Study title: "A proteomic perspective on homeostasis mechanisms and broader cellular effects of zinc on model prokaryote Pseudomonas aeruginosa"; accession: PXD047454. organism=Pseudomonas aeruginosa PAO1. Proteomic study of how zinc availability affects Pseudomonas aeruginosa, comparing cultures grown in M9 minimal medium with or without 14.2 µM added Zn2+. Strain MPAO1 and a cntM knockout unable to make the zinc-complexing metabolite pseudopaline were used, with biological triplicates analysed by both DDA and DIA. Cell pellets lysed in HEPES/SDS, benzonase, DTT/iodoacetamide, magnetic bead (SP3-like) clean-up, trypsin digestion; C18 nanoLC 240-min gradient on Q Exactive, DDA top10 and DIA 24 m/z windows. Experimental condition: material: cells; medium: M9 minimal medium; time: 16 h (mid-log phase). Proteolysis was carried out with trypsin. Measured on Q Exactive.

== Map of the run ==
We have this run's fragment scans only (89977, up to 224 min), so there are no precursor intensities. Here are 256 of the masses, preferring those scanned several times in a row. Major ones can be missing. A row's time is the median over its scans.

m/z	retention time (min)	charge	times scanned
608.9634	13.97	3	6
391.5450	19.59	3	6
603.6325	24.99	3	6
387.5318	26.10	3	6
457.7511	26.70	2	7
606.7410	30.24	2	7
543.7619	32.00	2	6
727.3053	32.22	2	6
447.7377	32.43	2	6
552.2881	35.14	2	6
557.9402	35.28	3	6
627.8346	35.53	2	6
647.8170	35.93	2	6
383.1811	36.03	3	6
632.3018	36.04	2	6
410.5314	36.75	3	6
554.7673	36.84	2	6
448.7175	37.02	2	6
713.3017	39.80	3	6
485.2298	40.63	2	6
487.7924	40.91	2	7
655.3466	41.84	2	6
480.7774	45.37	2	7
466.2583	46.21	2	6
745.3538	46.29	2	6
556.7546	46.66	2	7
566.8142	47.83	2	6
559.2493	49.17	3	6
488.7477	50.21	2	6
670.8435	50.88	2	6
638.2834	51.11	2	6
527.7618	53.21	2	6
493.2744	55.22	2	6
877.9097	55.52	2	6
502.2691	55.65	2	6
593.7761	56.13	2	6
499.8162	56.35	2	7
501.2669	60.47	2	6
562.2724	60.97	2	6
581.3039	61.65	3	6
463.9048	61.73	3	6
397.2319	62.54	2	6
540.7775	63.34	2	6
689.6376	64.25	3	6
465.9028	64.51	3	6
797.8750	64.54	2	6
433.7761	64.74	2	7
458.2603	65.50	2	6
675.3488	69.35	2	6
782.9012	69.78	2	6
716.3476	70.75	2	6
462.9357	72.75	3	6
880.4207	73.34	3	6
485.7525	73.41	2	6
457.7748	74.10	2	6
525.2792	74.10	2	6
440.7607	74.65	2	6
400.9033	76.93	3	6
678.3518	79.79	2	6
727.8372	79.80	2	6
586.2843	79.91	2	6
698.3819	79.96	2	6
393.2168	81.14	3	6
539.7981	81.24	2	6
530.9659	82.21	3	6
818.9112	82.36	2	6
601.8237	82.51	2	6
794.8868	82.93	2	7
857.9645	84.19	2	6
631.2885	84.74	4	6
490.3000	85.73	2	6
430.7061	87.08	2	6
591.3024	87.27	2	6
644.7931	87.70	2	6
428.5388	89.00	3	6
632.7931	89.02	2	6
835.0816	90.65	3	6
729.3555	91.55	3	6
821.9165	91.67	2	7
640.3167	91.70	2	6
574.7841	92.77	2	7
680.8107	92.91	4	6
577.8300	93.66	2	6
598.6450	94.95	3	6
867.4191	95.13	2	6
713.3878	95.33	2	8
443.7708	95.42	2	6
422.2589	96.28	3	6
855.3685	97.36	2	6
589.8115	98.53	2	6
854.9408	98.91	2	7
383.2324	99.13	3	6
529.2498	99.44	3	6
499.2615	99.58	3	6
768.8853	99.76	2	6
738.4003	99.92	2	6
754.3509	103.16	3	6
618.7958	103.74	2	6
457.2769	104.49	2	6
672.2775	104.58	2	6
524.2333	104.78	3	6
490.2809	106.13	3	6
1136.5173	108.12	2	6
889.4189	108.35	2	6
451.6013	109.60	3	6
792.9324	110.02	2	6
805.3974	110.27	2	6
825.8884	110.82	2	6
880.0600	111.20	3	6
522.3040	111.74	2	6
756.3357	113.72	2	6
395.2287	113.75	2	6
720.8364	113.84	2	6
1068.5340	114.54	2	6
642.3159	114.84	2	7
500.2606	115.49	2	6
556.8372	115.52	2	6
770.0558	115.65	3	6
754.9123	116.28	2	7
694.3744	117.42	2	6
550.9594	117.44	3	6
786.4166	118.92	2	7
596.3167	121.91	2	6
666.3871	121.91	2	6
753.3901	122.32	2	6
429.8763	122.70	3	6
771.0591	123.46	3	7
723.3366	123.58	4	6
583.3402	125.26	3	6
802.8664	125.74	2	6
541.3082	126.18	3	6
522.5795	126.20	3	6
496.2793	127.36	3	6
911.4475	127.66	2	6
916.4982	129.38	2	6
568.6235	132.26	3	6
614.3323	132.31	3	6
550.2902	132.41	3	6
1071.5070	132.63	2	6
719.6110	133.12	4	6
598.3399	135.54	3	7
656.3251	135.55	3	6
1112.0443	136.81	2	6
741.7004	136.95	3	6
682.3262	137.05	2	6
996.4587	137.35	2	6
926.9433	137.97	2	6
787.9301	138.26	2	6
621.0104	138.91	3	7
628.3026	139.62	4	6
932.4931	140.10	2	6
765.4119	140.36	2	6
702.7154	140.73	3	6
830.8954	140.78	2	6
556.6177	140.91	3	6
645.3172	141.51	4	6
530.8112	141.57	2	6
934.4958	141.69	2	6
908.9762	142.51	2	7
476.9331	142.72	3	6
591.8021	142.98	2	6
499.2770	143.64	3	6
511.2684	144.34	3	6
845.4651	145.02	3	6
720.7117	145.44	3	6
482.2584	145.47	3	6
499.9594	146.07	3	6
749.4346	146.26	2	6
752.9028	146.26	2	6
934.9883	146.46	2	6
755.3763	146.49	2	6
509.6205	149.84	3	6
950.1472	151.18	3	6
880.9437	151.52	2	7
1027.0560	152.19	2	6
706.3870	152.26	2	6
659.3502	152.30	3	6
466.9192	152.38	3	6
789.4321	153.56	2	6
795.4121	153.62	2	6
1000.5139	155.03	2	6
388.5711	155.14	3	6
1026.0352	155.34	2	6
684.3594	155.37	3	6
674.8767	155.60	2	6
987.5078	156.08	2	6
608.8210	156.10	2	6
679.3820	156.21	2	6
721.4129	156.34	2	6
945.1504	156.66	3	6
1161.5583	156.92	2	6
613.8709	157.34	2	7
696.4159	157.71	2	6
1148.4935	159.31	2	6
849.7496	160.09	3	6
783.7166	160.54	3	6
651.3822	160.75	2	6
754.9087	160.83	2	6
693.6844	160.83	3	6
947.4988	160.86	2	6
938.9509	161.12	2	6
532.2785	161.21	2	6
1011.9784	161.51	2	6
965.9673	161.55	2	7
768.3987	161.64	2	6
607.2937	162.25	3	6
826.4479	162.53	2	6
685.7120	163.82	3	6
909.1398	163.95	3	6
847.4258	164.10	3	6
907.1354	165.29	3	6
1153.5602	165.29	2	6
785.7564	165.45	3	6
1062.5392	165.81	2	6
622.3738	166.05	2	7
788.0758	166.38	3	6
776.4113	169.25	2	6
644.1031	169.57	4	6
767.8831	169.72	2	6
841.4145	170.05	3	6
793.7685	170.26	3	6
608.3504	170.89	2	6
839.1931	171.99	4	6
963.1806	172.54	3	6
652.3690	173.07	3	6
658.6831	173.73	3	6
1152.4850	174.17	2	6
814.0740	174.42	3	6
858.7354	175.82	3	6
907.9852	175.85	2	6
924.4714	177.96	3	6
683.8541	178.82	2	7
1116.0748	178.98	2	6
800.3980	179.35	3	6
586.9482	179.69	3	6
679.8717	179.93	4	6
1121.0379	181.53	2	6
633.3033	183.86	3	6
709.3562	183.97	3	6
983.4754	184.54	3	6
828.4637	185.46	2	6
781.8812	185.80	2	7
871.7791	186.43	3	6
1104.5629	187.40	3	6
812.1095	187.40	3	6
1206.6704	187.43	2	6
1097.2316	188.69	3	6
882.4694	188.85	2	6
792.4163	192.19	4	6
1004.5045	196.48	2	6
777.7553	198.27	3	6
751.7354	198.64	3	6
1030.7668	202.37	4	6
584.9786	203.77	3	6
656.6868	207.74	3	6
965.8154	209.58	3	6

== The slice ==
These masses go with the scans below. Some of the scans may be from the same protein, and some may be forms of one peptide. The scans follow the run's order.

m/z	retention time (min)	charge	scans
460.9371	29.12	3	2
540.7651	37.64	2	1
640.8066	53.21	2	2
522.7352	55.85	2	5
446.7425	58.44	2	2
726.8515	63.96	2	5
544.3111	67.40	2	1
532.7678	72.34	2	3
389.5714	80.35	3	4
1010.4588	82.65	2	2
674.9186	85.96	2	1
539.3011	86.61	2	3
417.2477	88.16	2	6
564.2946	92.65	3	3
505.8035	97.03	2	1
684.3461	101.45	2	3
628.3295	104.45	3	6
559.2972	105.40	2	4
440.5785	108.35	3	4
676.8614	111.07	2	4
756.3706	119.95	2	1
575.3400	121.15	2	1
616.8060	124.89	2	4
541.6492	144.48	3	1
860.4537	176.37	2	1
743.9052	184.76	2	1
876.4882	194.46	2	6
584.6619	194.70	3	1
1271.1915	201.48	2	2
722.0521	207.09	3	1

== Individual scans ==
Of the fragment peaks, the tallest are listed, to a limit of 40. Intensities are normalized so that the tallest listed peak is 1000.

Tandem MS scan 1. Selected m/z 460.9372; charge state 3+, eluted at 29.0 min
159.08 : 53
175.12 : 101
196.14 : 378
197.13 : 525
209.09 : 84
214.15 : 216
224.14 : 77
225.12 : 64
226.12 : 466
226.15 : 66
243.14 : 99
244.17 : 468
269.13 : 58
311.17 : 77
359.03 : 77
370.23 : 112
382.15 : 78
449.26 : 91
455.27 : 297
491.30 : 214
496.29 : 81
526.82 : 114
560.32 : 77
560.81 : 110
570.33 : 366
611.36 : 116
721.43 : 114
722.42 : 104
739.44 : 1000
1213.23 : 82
Peak labels:
244.17: y2 +PK
739.44: y6
370.23: y6 2+
491.30: y8 2+ +NK
526.82: y9 2+ +A
570.33: y10 2+ +S
226.15: y2-H2O
721.43: y6-H2O
722.42: y6-NH3
224.14: b2-H2O
225.12: b2-NH3
311.17: b3-H2O
496.29: b9-NH3 2+
560.32: b10-H2O 2+
560.81: b10-NH3 2+
214.15: a2
159.08: internal-SA
243.14: internal-NK
Candidate: QLSANKPLREPK
Estimated confidence: 90%
Alternatives: none
Protein: C4-dicarboxylate-binding periplasmic protein DctP (dctP, Q9HU18)

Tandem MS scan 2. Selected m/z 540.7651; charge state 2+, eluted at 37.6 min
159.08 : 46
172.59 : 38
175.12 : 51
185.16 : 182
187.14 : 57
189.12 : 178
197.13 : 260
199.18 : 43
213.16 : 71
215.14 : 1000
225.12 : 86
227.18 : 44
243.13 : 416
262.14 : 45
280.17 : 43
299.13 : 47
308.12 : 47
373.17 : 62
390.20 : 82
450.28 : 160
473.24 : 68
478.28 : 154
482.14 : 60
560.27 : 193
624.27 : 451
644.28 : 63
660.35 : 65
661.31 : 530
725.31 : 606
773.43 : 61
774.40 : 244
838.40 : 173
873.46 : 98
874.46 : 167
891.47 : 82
Peak labels:
262.14: y2 +DK
390.20: y3 +Q
624.27: y5 +SM(+15.99)
725.31: y6 +T
838.40: y7 +L
243.13: b2 +EL
373.17: y3-NH3
473.24: y4-CH4SO
560.27: y5-CH4SO
661.31: y6-CH4SO
774.40: y7-CH4SO
225.12: b2-H2O
215.14: a2
199.18: internal-LL-CO
227.18: internal-LL
Candidate: ELLTSM(+15.99)QDK
Estimated confidence: 99%
Alternatives: none
Protein: C4-dicarboxylate-binding periplasmic protein DctP (dctP, Q9HU18)

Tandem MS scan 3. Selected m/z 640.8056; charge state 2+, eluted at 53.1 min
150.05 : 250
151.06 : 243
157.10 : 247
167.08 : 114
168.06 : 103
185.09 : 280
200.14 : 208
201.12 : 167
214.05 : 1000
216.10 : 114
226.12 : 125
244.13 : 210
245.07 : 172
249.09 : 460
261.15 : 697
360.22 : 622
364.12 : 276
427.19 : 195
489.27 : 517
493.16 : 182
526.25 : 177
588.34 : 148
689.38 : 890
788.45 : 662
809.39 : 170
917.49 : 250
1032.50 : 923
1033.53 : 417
Peak labels:
261.15: y2 +NK
360.22: y3 +V
489.27: y4 +E
588.34: y5 +V
689.38: y6 +T
788.45: y7 +V
917.49: y8 +E
249.09: b2 +TM(+15.99)
364.12: b3 +D
493.16: b4 +E
244.13: y2-NH3
185.09: b2-CH4SO
201.12: internal-VT
245.07: internal-DE
Candidate: TM(+15.99)DEVTVEVNK
Estimated confidence: 99%
Alternatives: none
Protein: C4-dicarboxylate-binding periplasmic protein DctP (dctP, Q9HU18)

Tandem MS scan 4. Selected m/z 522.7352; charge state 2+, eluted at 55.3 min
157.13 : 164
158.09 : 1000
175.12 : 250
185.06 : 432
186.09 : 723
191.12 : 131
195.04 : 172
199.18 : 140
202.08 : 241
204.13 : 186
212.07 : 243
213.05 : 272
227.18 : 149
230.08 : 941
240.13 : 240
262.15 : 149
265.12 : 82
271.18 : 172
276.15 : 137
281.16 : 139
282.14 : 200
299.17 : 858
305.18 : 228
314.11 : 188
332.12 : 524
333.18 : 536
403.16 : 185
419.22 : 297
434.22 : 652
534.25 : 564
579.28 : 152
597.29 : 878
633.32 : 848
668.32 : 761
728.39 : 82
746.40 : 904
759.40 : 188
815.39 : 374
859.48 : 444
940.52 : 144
Peak labels:
276.15: y2 +EK
333.18: y3 +G
434.22: y4 +T
597.29: y5 +Y
668.32: y6 +A
815.39: y7 +F
230.08: b2 +DN
579.28: y5-H2O
212.07: b2-H2O
213.05: b2-NH3
202.08: a2
Candidate: DNFAYTGEK
Estimated confidence: 99%
Alternatives: none
Protein: Fimbrial assembly protein PilQ (pilQ, P34750)
Looks chimeric with: NALLVDNTGK (2+), giving b2 186.09, y2 204.13, b3 299.17, y3 305.18, y4 419.22, y5 534.25, y6 633.32, y7 746.40, y8 859.48

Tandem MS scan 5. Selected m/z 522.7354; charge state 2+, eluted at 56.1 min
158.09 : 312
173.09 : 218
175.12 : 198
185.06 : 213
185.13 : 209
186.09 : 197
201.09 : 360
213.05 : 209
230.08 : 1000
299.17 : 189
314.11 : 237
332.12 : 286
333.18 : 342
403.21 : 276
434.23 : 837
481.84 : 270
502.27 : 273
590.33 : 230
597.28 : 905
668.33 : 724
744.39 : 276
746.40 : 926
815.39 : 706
Same precursor as scan 4. Shared peaks include scan 4's b2, y3, y4, y5, y6 and y7.
Peak labels:
333.18: y3 +GEK
434.23: y4 +T
597.28: y5 +Y
668.33: y6 +A
815.39: y7 +F
230.08: b2 +DN
213.05: b2-NH3
Candidate: DNFAYTGEK
Estimated confidence: 99%
Alternatives: none
Protein: Fimbrial assembly protein PilQ (pilQ, P34750)

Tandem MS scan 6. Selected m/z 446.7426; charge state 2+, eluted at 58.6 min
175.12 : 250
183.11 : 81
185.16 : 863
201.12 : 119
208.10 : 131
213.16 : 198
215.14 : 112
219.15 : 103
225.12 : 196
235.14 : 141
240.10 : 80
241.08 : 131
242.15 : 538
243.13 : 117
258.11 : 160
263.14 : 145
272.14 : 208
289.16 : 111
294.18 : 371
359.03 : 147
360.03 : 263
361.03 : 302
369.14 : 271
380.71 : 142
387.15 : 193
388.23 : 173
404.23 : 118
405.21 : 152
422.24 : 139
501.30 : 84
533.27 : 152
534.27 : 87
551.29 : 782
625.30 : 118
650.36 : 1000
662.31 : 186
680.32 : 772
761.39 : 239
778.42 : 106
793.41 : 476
Peak labels:
294.18: y2 +FK
422.24: y3 +Q
680.32: y5 +EE
793.41: y6 +L
213.16: b2 +VL
404.23: y3-H2O
405.21: y3-NH3
533.27: y4-H2O
662.31: y5-H2O
185.16: a2
240.10: internal-EQ-H2O
258.11: internal-EQ
369.14: internal-EEQ-H2O
387.15: internal-EEQ
Candidate: VLEEQFK
Estimated confidence: 99%
Alternatives: none
Protein: C4-dicarboxylate-binding periplasmic protein DctP (dctP, Q9HU18)
Looks chimeric with: LQVYVNR (2+), giving y1 175.12, b2 242.15, y2 289.16, y3 388.23, y4 551.29, y5 650.36, y6 778.42

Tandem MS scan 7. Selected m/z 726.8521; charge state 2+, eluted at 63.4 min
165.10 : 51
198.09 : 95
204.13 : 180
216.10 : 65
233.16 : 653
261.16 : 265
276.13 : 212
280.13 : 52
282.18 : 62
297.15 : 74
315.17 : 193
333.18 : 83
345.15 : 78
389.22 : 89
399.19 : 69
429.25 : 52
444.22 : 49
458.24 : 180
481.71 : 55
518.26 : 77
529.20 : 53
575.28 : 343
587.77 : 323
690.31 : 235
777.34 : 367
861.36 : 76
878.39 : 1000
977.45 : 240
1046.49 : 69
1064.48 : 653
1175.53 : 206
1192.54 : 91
Peak labels:
204.13: y2 +GK
333.18: y3 +E
518.26: y5 +GQ
575.28: y6 +G
690.31: y7 +D
777.34: y8 +S
878.39: y9 +T
977.45: y10 +V
1064.48: y11 +S
1192.54: y12 +Q
261.16: b2 +LF
389.22: b3 +Q
315.17: y3-H2O
861.36: y9-NH3
1046.49: y11-H2O
1175.53: y12-NH3
587.77: y12-H2O 2+
458.24: b4-H2O
233.16: a2
198.09: internal-QS-H2O
216.10: internal-QS
276.13: internal-FQ
Candidate: LFQSVTSDGGQEGK
Estimated confidence: 99%
Alternatives: none
Protein: Fimbrial assembly protein PilQ (pilQ, P34750)

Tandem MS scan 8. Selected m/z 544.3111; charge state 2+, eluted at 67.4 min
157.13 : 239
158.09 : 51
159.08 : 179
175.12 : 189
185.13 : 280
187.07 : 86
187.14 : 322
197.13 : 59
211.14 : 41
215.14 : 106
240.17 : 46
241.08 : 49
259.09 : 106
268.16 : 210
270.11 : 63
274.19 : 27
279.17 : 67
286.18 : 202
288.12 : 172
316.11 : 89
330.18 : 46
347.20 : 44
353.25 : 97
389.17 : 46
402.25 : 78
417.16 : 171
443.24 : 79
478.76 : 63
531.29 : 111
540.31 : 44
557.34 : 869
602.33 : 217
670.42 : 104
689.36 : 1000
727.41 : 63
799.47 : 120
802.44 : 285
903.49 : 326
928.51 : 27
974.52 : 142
Peak labels:
175.12: y1 +R
274.19: y2 +V
402.25: y3 +Q
531.29: y4 +E
602.33: y5 +A
689.36: y6 +S
802.44: y7 +L
903.49: y8 +T
974.52: y9 +A
185.13: b2 +LA
286.18: b3 +T
158.09: y1-NH3
443.24: y8-H2O 2+
478.76: y9-H2O 2+
268.16: b3-H2O
157.13: a2
187.14: internal-TL-CO
197.13: internal-TL-H2O
215.14: internal-TL
Candidate: LATLSAEQVR
Estimated confidence: 99%
Alternatives: none
Protein: Na(+)-translocating NADH-quinone reductase subunit A (nqrA, Q9HZK6)
Looks chimeric with: TGEEIPITAR (2+), giving b2 159.08, b3 288.12, y3 347.20, b4 417.16, y5 557.34, y6 670.42, y7 799.47, y8 928.51

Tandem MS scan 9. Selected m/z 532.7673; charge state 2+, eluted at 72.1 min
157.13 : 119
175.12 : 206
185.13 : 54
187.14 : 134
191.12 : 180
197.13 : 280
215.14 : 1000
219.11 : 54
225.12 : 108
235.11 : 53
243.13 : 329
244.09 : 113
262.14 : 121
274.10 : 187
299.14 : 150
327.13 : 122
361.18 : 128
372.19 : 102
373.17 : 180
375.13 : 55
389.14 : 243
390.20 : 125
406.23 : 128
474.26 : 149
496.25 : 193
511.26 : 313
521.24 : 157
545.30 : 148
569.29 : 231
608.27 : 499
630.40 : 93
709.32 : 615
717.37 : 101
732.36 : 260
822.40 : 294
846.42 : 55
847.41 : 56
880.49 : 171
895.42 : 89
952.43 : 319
Relative to scan 2, this peptide measures about 16.00 Da lighter. Recurring here: scan 2's b2, y2 and y3. Shifted by that mass: scan 2's y5 to 608.27, y6 to 709.32, y7 to 822.40.
Peak labels:
262.14: y2 +DK
390.20: y3 +Q
521.24: y4 +M
608.27: y5 +S
709.32: y6 +T
822.40: y7 +L
243.13: b2 +EL
372.19: y3-H2O
373.17: y3-NH3
225.12: b2-H2O
215.14: a2
244.09: internal-QD
375.13: internal-MQD
Candidate: ELLTSMQDK
Estimated confidence: 99%
Alternatives: none
Protein: C4-dicarboxylate-binding periplasmic protein DctP (dctP, Q9HU18)
Looks chimeric with: LGYYYSTAK (2+), giving y4 406.23, y5 569.29, y6 732.36, y7 895.42, y8 952.43

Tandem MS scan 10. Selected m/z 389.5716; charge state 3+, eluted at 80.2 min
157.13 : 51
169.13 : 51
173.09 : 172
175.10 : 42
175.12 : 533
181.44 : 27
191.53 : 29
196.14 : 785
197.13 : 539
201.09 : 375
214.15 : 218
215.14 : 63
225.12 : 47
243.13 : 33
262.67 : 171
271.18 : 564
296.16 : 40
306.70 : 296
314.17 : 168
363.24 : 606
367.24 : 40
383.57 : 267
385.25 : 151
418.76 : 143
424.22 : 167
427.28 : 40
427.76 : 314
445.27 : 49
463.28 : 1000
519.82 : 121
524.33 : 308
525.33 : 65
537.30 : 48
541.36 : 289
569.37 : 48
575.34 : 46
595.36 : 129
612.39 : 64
Peak labels:
175.12: y1 +R
541.36: y4 +PLR
271.18: y4 2+
612.39: y5 +A
306.70: y5 2+
363.24: y6 2+ +L
427.76: y7 2+ +E
463.28: y8 2+ +A
519.82: y9 2+ +I
427.28: y3-NH3
524.33: y4-NH3
262.67: y4-NH3 2+
595.36: y5-NH3
418.76: y7-H2O 2+
225.12: b2-NH3
296.16: b3-NH3
424.22: b4-H2O
537.30: b5-H2O
214.15: a2
383.57: precursor-H2O 3+
173.09: internal-AE-CO
201.09: internal-AE
215.14: internal-EL-CO
243.13: internal-EL
314.17: internal-IAE
367.24: internal-PLR
Candidate: QIAELAPLRR
Estimated confidence: 99%
Alternatives: none
Protein: Fimbrial assembly protein PilQ (pilQ, P34750)

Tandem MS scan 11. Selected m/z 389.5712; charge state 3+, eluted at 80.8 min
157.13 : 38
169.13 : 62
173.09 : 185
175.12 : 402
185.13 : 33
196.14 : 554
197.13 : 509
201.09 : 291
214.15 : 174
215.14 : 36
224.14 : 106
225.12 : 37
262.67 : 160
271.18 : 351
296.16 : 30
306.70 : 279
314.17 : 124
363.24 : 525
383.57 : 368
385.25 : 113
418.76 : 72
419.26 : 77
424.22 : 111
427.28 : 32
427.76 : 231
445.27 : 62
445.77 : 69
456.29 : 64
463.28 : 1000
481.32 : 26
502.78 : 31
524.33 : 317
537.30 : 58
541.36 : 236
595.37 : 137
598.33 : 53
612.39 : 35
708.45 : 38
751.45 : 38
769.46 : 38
The same precursor as scan 10. Shared peaks include scan 10's y1, y4, y4 2+, y5, y5 2+, y6 2+, y7 2+ and y8 2+.
Peak labels:
175.12: y1 +R
541.36: y4 +PLR
271.18: y4 2+
612.39: y5 +A
306.70: y5 2+
363.24: y6 2+ +L
427.76: y7 2+ +E
463.28: y8 2+ +A
427.28: y3-NH3
524.33: y4-NH3
262.67: y4-NH3 2+
595.37: y5-NH3
708.45: y6-NH3
418.76: y7-H2O 2+
224.14: b2-H2O
225.12: b2-NH3
296.16: b3-NH3
424.22: b4-H2O
537.30: b5-H2O
214.15: a2
383.57: precursor-H2O 3+
157.13: internal-IA-CO
173.09: internal-AE-CO
185.13: internal-IA
201.09: internal-AE
314.17: internal-IAE
419.26: y7-H2O 2+ isotope
Candidate: QIAELAPLRR
Estimated confidence: 99%
Alternatives: none
Protein: Fimbrial assembly protein PilQ (pilQ, P34750)

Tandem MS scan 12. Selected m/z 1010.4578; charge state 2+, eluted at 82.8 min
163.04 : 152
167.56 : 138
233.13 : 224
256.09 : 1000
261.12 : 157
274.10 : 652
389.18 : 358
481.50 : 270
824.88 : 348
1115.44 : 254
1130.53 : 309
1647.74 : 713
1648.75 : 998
Peak labels:
1130.53: y12
1647.74: y16
274.10: b3 +GSE
256.09: b3-H2O
233.13: internal-PY-CO
261.12: internal-PY
389.18: internal-PYQ
1648.75: y16 isotope
Candidate: GSEVPYQEASSSGATSTSFK
Estimated confidence: 60%
Alternatives: none
Protein: Fimbrial assembly protein PilQ (pilQ, P34750), if the peptide is right

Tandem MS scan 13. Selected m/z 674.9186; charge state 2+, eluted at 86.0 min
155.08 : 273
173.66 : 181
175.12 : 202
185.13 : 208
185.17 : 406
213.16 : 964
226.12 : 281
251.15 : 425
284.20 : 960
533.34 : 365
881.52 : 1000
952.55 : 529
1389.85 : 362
Peak labels:
175.12: y1 +R
881.52: y8
952.55: y9 +A
213.16: b2 +VI
284.20: b3 +A
185.17: a2
155.08: internal-GP
185.13: internal-IA
226.12: internal-AGP
Candidate: VIALAGPVVEKPR
Estimated confidence: 90%
Alternatives: none
Protein: Na(+)-translocating NADH-quinone reductase subunit A (nqrA, Q9HZK6)

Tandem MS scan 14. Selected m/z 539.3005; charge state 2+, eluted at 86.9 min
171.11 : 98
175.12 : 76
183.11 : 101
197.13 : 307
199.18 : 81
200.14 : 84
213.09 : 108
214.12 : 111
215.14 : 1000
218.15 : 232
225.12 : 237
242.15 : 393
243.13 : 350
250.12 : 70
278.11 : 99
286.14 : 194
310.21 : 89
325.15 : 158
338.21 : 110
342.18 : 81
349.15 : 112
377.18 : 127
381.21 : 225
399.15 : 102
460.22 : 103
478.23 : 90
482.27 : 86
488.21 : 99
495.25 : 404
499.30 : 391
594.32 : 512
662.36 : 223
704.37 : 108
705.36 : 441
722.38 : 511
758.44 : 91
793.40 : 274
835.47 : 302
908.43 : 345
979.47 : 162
Peak labels:
218.15: y2 +AK
381.21: y3 +Y
495.25: y4 +N
594.32: y5 +V
722.38: y6 +Q
835.47: y7 +I
243.13: b2 +EL
200.14: y2-H2O
478.23: y4-NH3
705.36: y6-NH3
225.12: b2-H2O
338.21: b3-H2O
215.14: a2
214.12: internal-VN
242.15: internal-IQ
250.12: internal-NY-CO
278.11: internal-NY
342.18: internal-QVN
349.15: internal-NYA
377.18: internal-VNY
Candidate: ELIQVNYAK
Estimated confidence: 99%
Alternatives: none
Protein: Fimbrial assembly protein PilQ (pilQ, P34750)
Looks chimeric with: VADMYPNLR (2+), giving b2 171.11, y1 175.12, b3 286.14, y4 499.30, y5 662.36, y6 793.40, y7 908.43, y8 979.47

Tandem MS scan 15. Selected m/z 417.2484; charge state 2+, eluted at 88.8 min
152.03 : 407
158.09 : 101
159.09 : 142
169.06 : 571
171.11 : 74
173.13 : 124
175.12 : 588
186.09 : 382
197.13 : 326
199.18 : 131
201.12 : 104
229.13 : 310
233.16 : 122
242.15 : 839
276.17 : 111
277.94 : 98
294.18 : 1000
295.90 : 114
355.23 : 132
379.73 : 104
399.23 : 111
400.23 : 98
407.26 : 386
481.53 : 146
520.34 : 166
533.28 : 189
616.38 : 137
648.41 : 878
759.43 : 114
Peak labels:
294.18: y2 +FK
407.26: y3 +L
520.34: y4 +L
648.41: y6 +GA
186.09: b2 +GQ
276.17: y2-H2O
169.06: b2-NH3
158.09: a2
242.15: internal-GAL
355.23: internal-GALL
Candidate: GQGALLFK
Estimated confidence: 99%
Alternatives: none
Protein: C4-dicarboxylate-binding periplasmic protein DctP (dctP, Q9HU18)

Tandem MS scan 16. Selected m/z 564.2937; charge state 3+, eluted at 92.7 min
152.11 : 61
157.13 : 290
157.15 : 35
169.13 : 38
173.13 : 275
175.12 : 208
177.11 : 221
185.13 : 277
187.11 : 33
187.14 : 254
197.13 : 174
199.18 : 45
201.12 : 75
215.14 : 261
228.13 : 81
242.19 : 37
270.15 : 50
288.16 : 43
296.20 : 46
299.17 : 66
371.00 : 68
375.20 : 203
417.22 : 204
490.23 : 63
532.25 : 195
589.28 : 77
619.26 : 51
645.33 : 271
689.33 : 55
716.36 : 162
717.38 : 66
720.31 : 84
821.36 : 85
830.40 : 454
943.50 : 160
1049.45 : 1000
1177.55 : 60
Peak labels:
175.12: y1 +R
375.20: y3 +AE
490.23: y4 +D
619.26: y5 +E
720.31: y6 +T
821.36: y7 +T
1049.45: y9 +PM
1177.55: y10 +K
589.28: y10 2+
689.33: y12 2+ +SI
215.14: b2 +LT
197.13: b2-H2O
296.20: b3-H2O
187.14: a2
173.13: internal-TV-CO
187.11: internal-VS
201.12: internal-TV
242.19: internal-IK
270.15: internal-TVS-H2O
288.16: internal-TVS
Candidate: LTVSIKPMTTEDAER
Estimated confidence: 99%
Alternatives: none
Protein: Fimbrial assembly protein PilQ (pilQ, P34750)
Looks chimeric with: ALINALDNQR (2+), giving b2 185.13, y3 417.22, y4 532.25, y5 645.33, y6 716.36, y7 830.40, y8 943.50

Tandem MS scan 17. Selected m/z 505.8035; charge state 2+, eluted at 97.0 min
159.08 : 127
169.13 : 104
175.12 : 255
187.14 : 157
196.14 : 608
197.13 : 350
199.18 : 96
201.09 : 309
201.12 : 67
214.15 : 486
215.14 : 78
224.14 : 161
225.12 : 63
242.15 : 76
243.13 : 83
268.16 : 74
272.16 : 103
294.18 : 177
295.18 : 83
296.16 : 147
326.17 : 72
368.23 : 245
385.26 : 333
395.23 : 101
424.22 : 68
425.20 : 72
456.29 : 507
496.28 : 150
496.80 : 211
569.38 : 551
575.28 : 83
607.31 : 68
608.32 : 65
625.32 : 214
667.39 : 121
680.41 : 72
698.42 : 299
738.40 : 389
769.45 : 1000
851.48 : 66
Against scan 11, this peptide measures about 156.10 Da lighter. The peaks in common include scan 11's y1. Moved by the same mass: scan 11's y4 to 385.26 (y3 here), y5 to 456.29 (y4 here).
Peak labels:
175.12: y1 +R
385.26: y3 +PL
456.29: y4 +A
569.38: y5 +L
698.42: y6 +E
769.45: y7 +A
242.15: b2 +QI
368.23: y3-NH3
680.41: y6-H2O
224.14: b2-H2O
225.12: b2-NH3
295.18: b3-H2O
296.16: b3-NH3
424.22: b4-H2O
425.20: b4-NH3
214.15: a2
496.80: precursor-H2O 2+
201.09: internal-AE
215.14: internal-EL-CO
243.13: internal-EL
Candidate: QIAELAPLR
Estimated confidence: 99%
Alternatives: none
Protein: Fimbrial assembly protein PilQ (pilQ, P34750)
Looks chimeric with: TGIIETTFK (2+), giving b2 159.08, b3 272.16, y2 294.18, y3 395.23, y4 496.28, y5 625.32, y6 738.40, y7 851.48

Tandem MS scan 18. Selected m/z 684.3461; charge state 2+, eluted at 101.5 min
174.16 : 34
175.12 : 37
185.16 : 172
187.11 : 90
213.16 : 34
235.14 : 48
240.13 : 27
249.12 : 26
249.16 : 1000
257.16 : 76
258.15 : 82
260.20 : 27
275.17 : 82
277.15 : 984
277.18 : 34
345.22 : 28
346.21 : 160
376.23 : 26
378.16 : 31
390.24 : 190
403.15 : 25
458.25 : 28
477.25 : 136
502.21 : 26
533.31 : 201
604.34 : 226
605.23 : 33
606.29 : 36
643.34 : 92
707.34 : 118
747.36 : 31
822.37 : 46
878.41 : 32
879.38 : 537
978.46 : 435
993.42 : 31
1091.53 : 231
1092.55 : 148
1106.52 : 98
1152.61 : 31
Peak labels:
275.17: y2 +QK
346.21: y3 +A
477.25: y4 +M
606.29: y5 +E
707.34: y6 +T
822.37: y7 +D
879.38: y8 +G
978.46: y9 +V
1091.53: y10 +I
277.15: b2 +YL
390.24: b3 +I
257.16: y2-H2O
258.15: y2-NH3
643.34: b6-H2O
249.16: a2
185.16: internal-IV-CO
213.16: internal-IV
403.15: internal-GDTE
Candidate: YLIVGDTEMAQK
Estimated confidence: 99%
Alternatives: none
Protein: Na(+)-translocating NADH-quinone reductase subunit A (nqrA, Q9HZK6)

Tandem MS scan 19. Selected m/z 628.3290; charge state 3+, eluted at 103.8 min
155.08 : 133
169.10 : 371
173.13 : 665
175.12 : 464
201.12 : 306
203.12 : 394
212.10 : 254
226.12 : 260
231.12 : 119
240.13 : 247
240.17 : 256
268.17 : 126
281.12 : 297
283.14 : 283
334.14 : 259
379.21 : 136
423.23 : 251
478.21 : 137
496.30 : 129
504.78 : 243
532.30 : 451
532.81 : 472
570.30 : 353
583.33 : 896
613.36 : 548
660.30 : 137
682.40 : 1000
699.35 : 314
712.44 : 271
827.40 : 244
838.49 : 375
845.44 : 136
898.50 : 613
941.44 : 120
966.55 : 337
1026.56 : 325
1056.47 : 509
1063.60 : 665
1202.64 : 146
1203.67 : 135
Peak labels:
175.12: y1 +R
496.30: y4 +AIH
583.33: y5 +S
682.40: y6 +V
838.49: y8 +GV
966.55: y10 +GA
1063.60: y11 +P
532.30: y11 2+
212.10: b2 +NP
281.12: b3-H2O
226.12: internal-APG
283.14: internal-PGAG
532.81: y11 2+ isotope
Candidate: NPSVSYTAPGAGVVSAIHR
Estimated confidence: 90%
Alternatives: none
Protein: Na(+)-translocating NADH-quinone reductase subunit A (nqrA, Q9HZK6)

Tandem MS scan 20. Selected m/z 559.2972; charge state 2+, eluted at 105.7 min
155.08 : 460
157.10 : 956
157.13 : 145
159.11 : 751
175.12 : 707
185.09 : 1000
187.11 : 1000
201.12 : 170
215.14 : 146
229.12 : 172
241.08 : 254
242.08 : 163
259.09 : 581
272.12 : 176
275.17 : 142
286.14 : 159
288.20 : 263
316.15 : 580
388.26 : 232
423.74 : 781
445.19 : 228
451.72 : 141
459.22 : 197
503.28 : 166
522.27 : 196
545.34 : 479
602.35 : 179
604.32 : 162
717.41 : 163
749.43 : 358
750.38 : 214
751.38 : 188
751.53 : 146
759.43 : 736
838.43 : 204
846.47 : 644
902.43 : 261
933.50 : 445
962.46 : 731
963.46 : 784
Peak labels:
275.17: y3 +GAK
388.26: y4 +L
503.28: y5 +D
602.35: y6 +V
749.43: y7 +F
846.47: y8 +P
423.74: y8 2+
933.50: y9 +S
185.09: b2 +SP
272.12: b3 +S
201.12: y2-NH3
157.10: a2
286.14: internal-DLG
459.22: internal-PFVD
Candidate: SPSPFVDLGAK
Estimated confidence: 50%
Alternatives: SPSPFVDIGAK 50%
These differ only by I and L, which have the same mass.
Protein: Fimbrial assembly protein PilQ (pilQ, P34750)

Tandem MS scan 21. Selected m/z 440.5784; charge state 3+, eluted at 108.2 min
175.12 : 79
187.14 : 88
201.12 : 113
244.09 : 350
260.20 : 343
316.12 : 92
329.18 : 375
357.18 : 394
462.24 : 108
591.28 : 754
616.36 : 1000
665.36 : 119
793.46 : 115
Peak labels:
260.20: y2 +IK
187.14: y3 2+ +L
616.36: y6 +GAD
462.24: b4
591.28: b5 +E
244.09: internal-GAD
316.12: internal-EGE
357.18: internal-GEIG
Candidate: KFEGEIGADLIK
Estimated confidence: 90%
Alternatives: none
Protein: C4-dicarboxylate-binding periplasmic protein DctP (dctP, Q9HU18)

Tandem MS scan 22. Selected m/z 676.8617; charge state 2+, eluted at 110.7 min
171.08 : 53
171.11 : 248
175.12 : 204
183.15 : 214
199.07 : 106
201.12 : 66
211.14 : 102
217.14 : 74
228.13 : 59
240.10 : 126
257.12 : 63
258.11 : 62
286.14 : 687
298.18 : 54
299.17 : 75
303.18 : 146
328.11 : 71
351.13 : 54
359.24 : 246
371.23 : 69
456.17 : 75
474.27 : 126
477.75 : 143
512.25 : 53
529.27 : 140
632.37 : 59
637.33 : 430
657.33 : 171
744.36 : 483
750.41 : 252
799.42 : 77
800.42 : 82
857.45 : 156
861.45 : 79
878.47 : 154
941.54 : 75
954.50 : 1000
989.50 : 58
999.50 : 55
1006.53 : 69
Peak labels:
175.12: y1 +R
303.18: y2 +Q
529.27: y4 +PE
657.33: y6 +GA
744.36: y7 +S
857.45: y8 +I
954.50: y9 +P
477.75: y9 2+
171.11: b2 +GL
286.14: b3 +D
512.25: y4-NH3
183.15: internal-LP-CO
201.12: internal-IS
211.14: internal-LP
240.10: internal-EQ-H2O
258.11: internal-EQ
298.18: internal-PIS
Candidate: GLDLPISGAPEQR
Estimated confidence: 99%
Alternatives: none
Protein: Na(+)-translocating NADH-quinone reductase subunit A (nqrA, Q9HZK6)
Looks chimeric with: ESEQQIYDALR (2+), giving y3 359.24, y4 474.27, y5 637.33, y6 750.41, y7 878.47, y8 1006.53

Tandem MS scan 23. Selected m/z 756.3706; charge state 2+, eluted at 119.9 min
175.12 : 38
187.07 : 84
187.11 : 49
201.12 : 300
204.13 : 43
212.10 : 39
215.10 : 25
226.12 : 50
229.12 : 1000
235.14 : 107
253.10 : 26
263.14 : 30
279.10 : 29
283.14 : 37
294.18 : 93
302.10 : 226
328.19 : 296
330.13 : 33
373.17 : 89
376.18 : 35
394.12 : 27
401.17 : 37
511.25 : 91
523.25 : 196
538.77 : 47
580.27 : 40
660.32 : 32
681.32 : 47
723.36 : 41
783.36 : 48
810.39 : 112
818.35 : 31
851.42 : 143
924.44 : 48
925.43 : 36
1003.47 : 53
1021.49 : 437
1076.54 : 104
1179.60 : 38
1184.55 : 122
Peak labels:
204.13: y2 +GK
376.18: y4 +GD
523.25: y5 +F
723.36: y7 +SL
810.39: y8 +S
924.44: y9 +N
1021.49: y10 +P
511.25: y10 2+
1184.55: y11 +Y
229.12: b2 +VE
328.19: b3 +V
187.11: y2-NH3
1003.47: y10-H2O
201.12: a2
212.10: internal-PN
235.14: internal-VY-CO
263.14: internal-VY
Candidate: VEVYPNSSLFGDGK
Estimated confidence: 99%
Alternatives: none
Protein: C4-dicarboxylate-binding periplasmic protein DctP (dctP, Q9HU18)
Looks chimeric with: ADDVYDDVDGQPQGLTGNDFK (3+), giving b2 187.07, y2 294.18, b3 302.10, b4 401.17, y6 681.32, y8 851.42, y10 1076.54

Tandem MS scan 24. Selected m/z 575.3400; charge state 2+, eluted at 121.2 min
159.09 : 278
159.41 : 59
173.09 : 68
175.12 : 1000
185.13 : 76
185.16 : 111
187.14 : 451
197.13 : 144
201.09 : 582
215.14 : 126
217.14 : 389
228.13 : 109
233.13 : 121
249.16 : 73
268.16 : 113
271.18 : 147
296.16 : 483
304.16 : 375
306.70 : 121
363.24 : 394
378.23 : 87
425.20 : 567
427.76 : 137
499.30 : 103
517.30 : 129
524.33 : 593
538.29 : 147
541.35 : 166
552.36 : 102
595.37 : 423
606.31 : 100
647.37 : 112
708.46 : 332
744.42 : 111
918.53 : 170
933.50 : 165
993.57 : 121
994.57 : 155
Against scan 11, the neutral mass is about 17.03 Da lighter. Recurring here: scan 11's y1, y4, y5 2+, y6 2+ and y7 2+.
Peak labels:
175.12: y1 +R
541.35: y4 +PLR
306.70: y5 2+ +A
363.24: y6 2+ +L
427.76: y7 2+ +E
296.16: b3 +(-17.03)-QIA
425.20: b4 +E
538.29: b5 +L
524.33: y4-NH3
595.37: y5-NH3
708.46: y6-NH3
197.13: a2
268.16: a3
173.09: internal-AE-CO
185.13: internal-IA
201.09: internal-AE
Candidate: (-17.03)-QIAELAPLRR
Estimated confidence: 99%
Alternatives: none
Protein: Fimbrial assembly protein PilQ (pilQ, P34750)

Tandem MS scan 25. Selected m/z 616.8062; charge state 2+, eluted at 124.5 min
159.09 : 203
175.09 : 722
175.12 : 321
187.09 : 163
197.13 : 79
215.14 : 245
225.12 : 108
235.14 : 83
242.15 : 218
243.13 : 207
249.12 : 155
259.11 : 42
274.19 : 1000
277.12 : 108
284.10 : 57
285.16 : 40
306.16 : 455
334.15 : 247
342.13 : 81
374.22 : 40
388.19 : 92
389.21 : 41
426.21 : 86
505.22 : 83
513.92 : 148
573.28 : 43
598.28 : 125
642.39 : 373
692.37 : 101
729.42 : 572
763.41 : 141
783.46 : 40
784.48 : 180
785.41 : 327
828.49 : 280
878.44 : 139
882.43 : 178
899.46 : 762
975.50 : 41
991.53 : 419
Peak labels:
175.12: y1 +R
274.19: y2 +V
389.21: y3 +D
785.41: y7
899.46: y8 +N
334.15: b2 +FW
505.22: b4 +NG
598.28: y5-NH3
882.43: y8-NH3
306.16: a2
285.16: internal-NGL
342.13: internal-PED
159.09: imm. W
Candidate: FWNGLPEDVR
Estimated confidence: 99%
Alternatives: none
Protein: C4-dicarboxylate-binding periplasmic protein DctP (dctP, Q9HU18)

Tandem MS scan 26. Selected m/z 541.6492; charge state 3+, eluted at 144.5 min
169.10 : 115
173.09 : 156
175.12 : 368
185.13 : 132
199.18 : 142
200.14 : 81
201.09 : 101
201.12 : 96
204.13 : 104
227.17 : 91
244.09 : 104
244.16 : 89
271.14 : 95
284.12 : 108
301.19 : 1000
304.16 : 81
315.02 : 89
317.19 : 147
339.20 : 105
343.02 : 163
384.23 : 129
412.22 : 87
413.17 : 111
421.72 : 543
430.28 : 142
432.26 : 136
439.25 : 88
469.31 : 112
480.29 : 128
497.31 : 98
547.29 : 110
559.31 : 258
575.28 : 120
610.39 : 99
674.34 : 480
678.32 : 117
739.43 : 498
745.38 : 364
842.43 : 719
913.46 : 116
Peak labels:
175.12: y1 +R
317.19: y3 +AA
430.28: y4 +I
559.31: y5 +E
674.34: y6 +D
745.38: y7 +A
842.43: y8 +P
421.72: y8 2+
913.46: y9 +A
384.23: b4
497.31: b5 +L
610.39: b6 +L
480.29: b5-NH3
469.31: a5
169.10: internal-AP
185.13: internal-IA
199.18: internal-LL-CO
227.17: internal-LL
271.14: internal-GNV
284.12: internal-PAD
339.20: internal-VAPA
Candidate: LGNVLLVAPADEIAAR selected as M+1
Estimated confidence: 99%
Alternatives: none
Protein: Fimbrial assembly protein PilQ (pilQ, P34750)

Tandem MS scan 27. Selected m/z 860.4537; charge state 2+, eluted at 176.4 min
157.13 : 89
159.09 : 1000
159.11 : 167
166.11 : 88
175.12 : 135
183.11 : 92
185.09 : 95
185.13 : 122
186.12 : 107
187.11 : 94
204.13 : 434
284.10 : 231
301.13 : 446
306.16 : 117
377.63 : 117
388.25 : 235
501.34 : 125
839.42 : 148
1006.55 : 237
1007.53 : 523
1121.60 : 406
Peak labels:
204.13: y2 +GK
388.25: y4 +AI
501.34: y5 +I
1006.55: y9
187.11: b2 +SV
186.12: y2-H2O
159.11: a2
157.13: internal-IA-CO
185.13: internal-IA
301.13: internal-WN
159.09: imm. W
Candidate: SVWNLNYQDVIAIGK
Estimated confidence: 90%
Alternatives: none
Protein: Na(+)-translocating NADH-quinone reductase subunit A (nqrA, Q9HZK6)

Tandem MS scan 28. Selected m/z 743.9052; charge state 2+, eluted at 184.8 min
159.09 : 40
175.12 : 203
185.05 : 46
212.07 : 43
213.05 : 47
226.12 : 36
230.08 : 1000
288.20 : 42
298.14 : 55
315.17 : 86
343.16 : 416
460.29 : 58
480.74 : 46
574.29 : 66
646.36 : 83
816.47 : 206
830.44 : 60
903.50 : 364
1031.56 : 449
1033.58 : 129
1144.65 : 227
Peak labels:
175.12: y1 +R
288.20: y2 +L
460.29: y4 +TA
646.36: y5 +W
816.47: y7 +GL
903.50: y8 +S
1031.56: y9 +Q
1144.65: y10 +L
230.08: b2 +DN
343.16: b3 +L
212.07: b2-H2O
213.05: b2-NH3
315.17: a3
159.09: imm. W
Candidate: DNLLQSGLWTALR
Estimated confidence: 99%
Alternatives: none
Protein: Na(+)-translocating NADH-quinone reductase subunit A (nqrA, Q9HZK6)

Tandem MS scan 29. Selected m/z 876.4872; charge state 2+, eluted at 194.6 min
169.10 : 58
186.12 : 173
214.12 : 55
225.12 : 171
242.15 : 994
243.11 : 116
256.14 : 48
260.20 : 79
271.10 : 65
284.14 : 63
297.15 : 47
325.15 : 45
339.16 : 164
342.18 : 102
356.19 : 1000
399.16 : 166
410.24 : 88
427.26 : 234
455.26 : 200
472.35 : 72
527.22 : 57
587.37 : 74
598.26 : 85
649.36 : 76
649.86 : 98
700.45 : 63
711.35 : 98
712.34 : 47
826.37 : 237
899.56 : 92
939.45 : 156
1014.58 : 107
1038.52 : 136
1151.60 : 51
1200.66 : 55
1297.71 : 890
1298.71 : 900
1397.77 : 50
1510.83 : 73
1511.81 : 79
Peak labels:
260.20: y2 +LK
472.35: y4 +LV
587.37: y5 +D
700.45: y6 +L
899.56: y8 +QA
1014.58: y9 +D
1200.66: y10 +W
1297.71: y11 +P
649.36: y11 2+
1510.83: y13 +NV
242.15: b2 +LQ
356.19: b3 +N
455.26: b4 +V
225.12: b2-NH3
339.16: b3-NH3
427.26: a4
186.12: internal-NV-CO
214.12: internal-NV
243.11: internal-QN
256.14: internal-PW-CO
284.14: internal-PW
342.18: internal-QNV
399.16: internal-PWD
527.22: internal-PWDQ
598.26: internal-PWDQA
649.86: y11 2+ isotope
1298.71: y11 isotope
Candidate: LQNVPWDQALDLVLK
Estimated confidence: 99%
Alternatives: none
Protein: Fimbrial assembly protein PilQ (pilQ, P34750)

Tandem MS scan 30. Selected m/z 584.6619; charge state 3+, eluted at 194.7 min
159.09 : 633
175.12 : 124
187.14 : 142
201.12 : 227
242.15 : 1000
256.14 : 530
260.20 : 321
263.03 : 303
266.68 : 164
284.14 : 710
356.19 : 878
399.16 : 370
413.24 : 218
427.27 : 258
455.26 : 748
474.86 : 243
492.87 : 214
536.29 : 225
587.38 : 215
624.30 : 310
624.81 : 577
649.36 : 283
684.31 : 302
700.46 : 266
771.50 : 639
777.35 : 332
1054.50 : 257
The same neutral mass as scan 29, at another charge and at about the same time. The peaks in common include that scan's b2, b3, b4, y2, y5, y6 and y11 2+.
Peak labels:
260.20: y2 +LK
587.38: y5 +DLV
700.46: y6 +L
771.50: y7 +A
649.36: y11 2+
242.15: b2 +LQ
356.19: b3 +N
455.26: b4 +V
427.27: a4
256.14: internal-PW-CO
284.14: internal-PW
399.16: internal-PWD
413.24: internal-ALDL
159.09: imm. W
Candidate: LQNVPWDQALDLVLK
Estimated confidence: 99%
Alternatives: none
Protein: Fimbrial assembly protein PilQ (pilQ, P34750)

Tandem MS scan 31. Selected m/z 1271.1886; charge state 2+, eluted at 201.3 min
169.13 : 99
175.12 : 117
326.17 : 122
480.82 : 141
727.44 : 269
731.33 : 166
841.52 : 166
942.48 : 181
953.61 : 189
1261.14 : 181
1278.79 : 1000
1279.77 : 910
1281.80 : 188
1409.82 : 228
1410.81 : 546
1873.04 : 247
Peak labels:
175.12: y1 +R
727.44: y6
953.61: y8 +IL
1278.79: y11 +PLD
1409.82: y12 +M
1410.81: y12 isotope
Candidate: AMVPVGNYEAVMPLDILPTQLLR selected as M+1
Estimated confidence: 60%
Alternatives: none
Protein: Na(+)-translocating NADH-quinone reductase subunit A (nqrA, Q9HZK6), if the peptide is right

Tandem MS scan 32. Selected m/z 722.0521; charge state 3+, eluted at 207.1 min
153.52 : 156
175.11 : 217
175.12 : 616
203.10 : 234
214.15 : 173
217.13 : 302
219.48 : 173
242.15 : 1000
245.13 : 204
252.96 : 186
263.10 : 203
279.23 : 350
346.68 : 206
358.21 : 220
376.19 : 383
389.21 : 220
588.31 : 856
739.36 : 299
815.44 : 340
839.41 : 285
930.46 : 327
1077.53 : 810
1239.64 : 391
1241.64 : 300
Peak labels:
175.12: y1 +R
389.21: y3 +VD
588.31: y5 +QA
815.44: y7 +NI
930.46: y8 +D
1077.53: y9 +F
242.15: b2 +LQ
214.15: a2
217.13: internal-PF-CO
245.13: internal-PF
263.10: internal-FD
358.21: internal-LPF
376.19: internal-IFD
Candidate: LQIFDLPFLFDNIQAVDR
Estimated confidence: 90%
Alternatives: none
Protein: C4-dicarboxylate-binding periplasmic protein DctP (dctP, Q9HU18)

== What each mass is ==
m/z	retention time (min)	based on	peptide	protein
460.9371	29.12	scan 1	QLSANKPLREPK	dctP
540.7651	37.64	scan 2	ELLTSM(+15.99)QDK	dctP
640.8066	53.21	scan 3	TM(+15.99)DEVTVEVNK	dctP
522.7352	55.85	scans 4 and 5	DNFAYTGEK	pilQ
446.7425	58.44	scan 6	VLEEQFK	dctP
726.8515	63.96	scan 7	LFQSVTSDGGQEGK	pilQ
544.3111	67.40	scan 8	LATLSAEQVR	nqrA
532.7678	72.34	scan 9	ELLTSMQDK	dctP
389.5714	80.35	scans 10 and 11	QIAELAPLRR	pilQ
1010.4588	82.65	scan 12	GSEVPYQEASSSGATSTSFK (uncertain)	pilQ, if the peptide is right
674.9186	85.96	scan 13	VIALAGPVVEKPR	nqrA
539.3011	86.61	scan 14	ELIQVNYAK	pilQ
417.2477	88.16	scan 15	GQGALLFK	dctP
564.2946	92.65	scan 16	LTVSIKPMTTEDAER	pilQ
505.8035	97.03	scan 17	QIAELAPLR	pilQ
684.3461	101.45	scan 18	YLIVGDTEMAQK	nqrA
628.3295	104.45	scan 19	NPSVSYTAPGAGVVSAIHR	nqrA
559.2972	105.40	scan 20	SPSPFVDLGAK (I or L uncertain)	pilQ
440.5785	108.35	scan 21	KFEGEIGADLIK	dctP
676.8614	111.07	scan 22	GLDLPISGAPEQR	nqrA
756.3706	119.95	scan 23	VEVYPNSSLFGDGK	dctP
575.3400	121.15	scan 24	(-17.03)-QIAELAPLRR	pilQ
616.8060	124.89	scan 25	FWNGLPEDVR	dctP
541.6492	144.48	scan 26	LGNVLLVAPADEIAAR selected as M+1	pilQ
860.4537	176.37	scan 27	SVWNLNYQDVIAIGK	nqrA
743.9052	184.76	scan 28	DNLLQSGLWTALR	nqrA
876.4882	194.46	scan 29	LQNVPWDQALDLVLK	pilQ
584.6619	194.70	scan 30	LQNVPWDQALDLVLK	pilQ
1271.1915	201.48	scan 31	AMVPVGNYEAVMPLDILPTQLLR selected as M+1 (uncertain)	nqrA, if the peptide is right
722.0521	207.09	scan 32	LQIFDLPFLFDNIQAVDR	dctP

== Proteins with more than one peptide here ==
- Scans 1, 2, 3, 6, 9, 15, 21, 23, 25 and 32: 9 peptides of C4-dicarboxylate-binding periplasmic protein DctP (dctP, Q9HU18). These scans cover residues 42-49, 62-75, 102-119, 128-136, 150-161, 175-181, 244-253, 259-269 and 311-322 of its 331 residues.
- Scans 4, 5, 7, 10, 11, 14, 16, 17, 20, 24, 26, 29 and 30: 9 peptides of Fimbrial assembly protein PilQ (pilQ, P34750). These scans cover residues 257-271, 275-283, 322-336, 345-360, 370-388, 395-408 and 516-526 of its 714 residues. Scan 12 may belong here too.
- Scans 8, 13, 18, 19, 22, 27 and 28: 7 peptides of Na(+)-translocating NADH-quinone reductase subunit A (nqrA, Q9HZK6). These scans cover residues 7-19, 63-81, 110-132, 234-248, 260-272 and 395-406 of its 445 residues. Scan 31 may belong here too.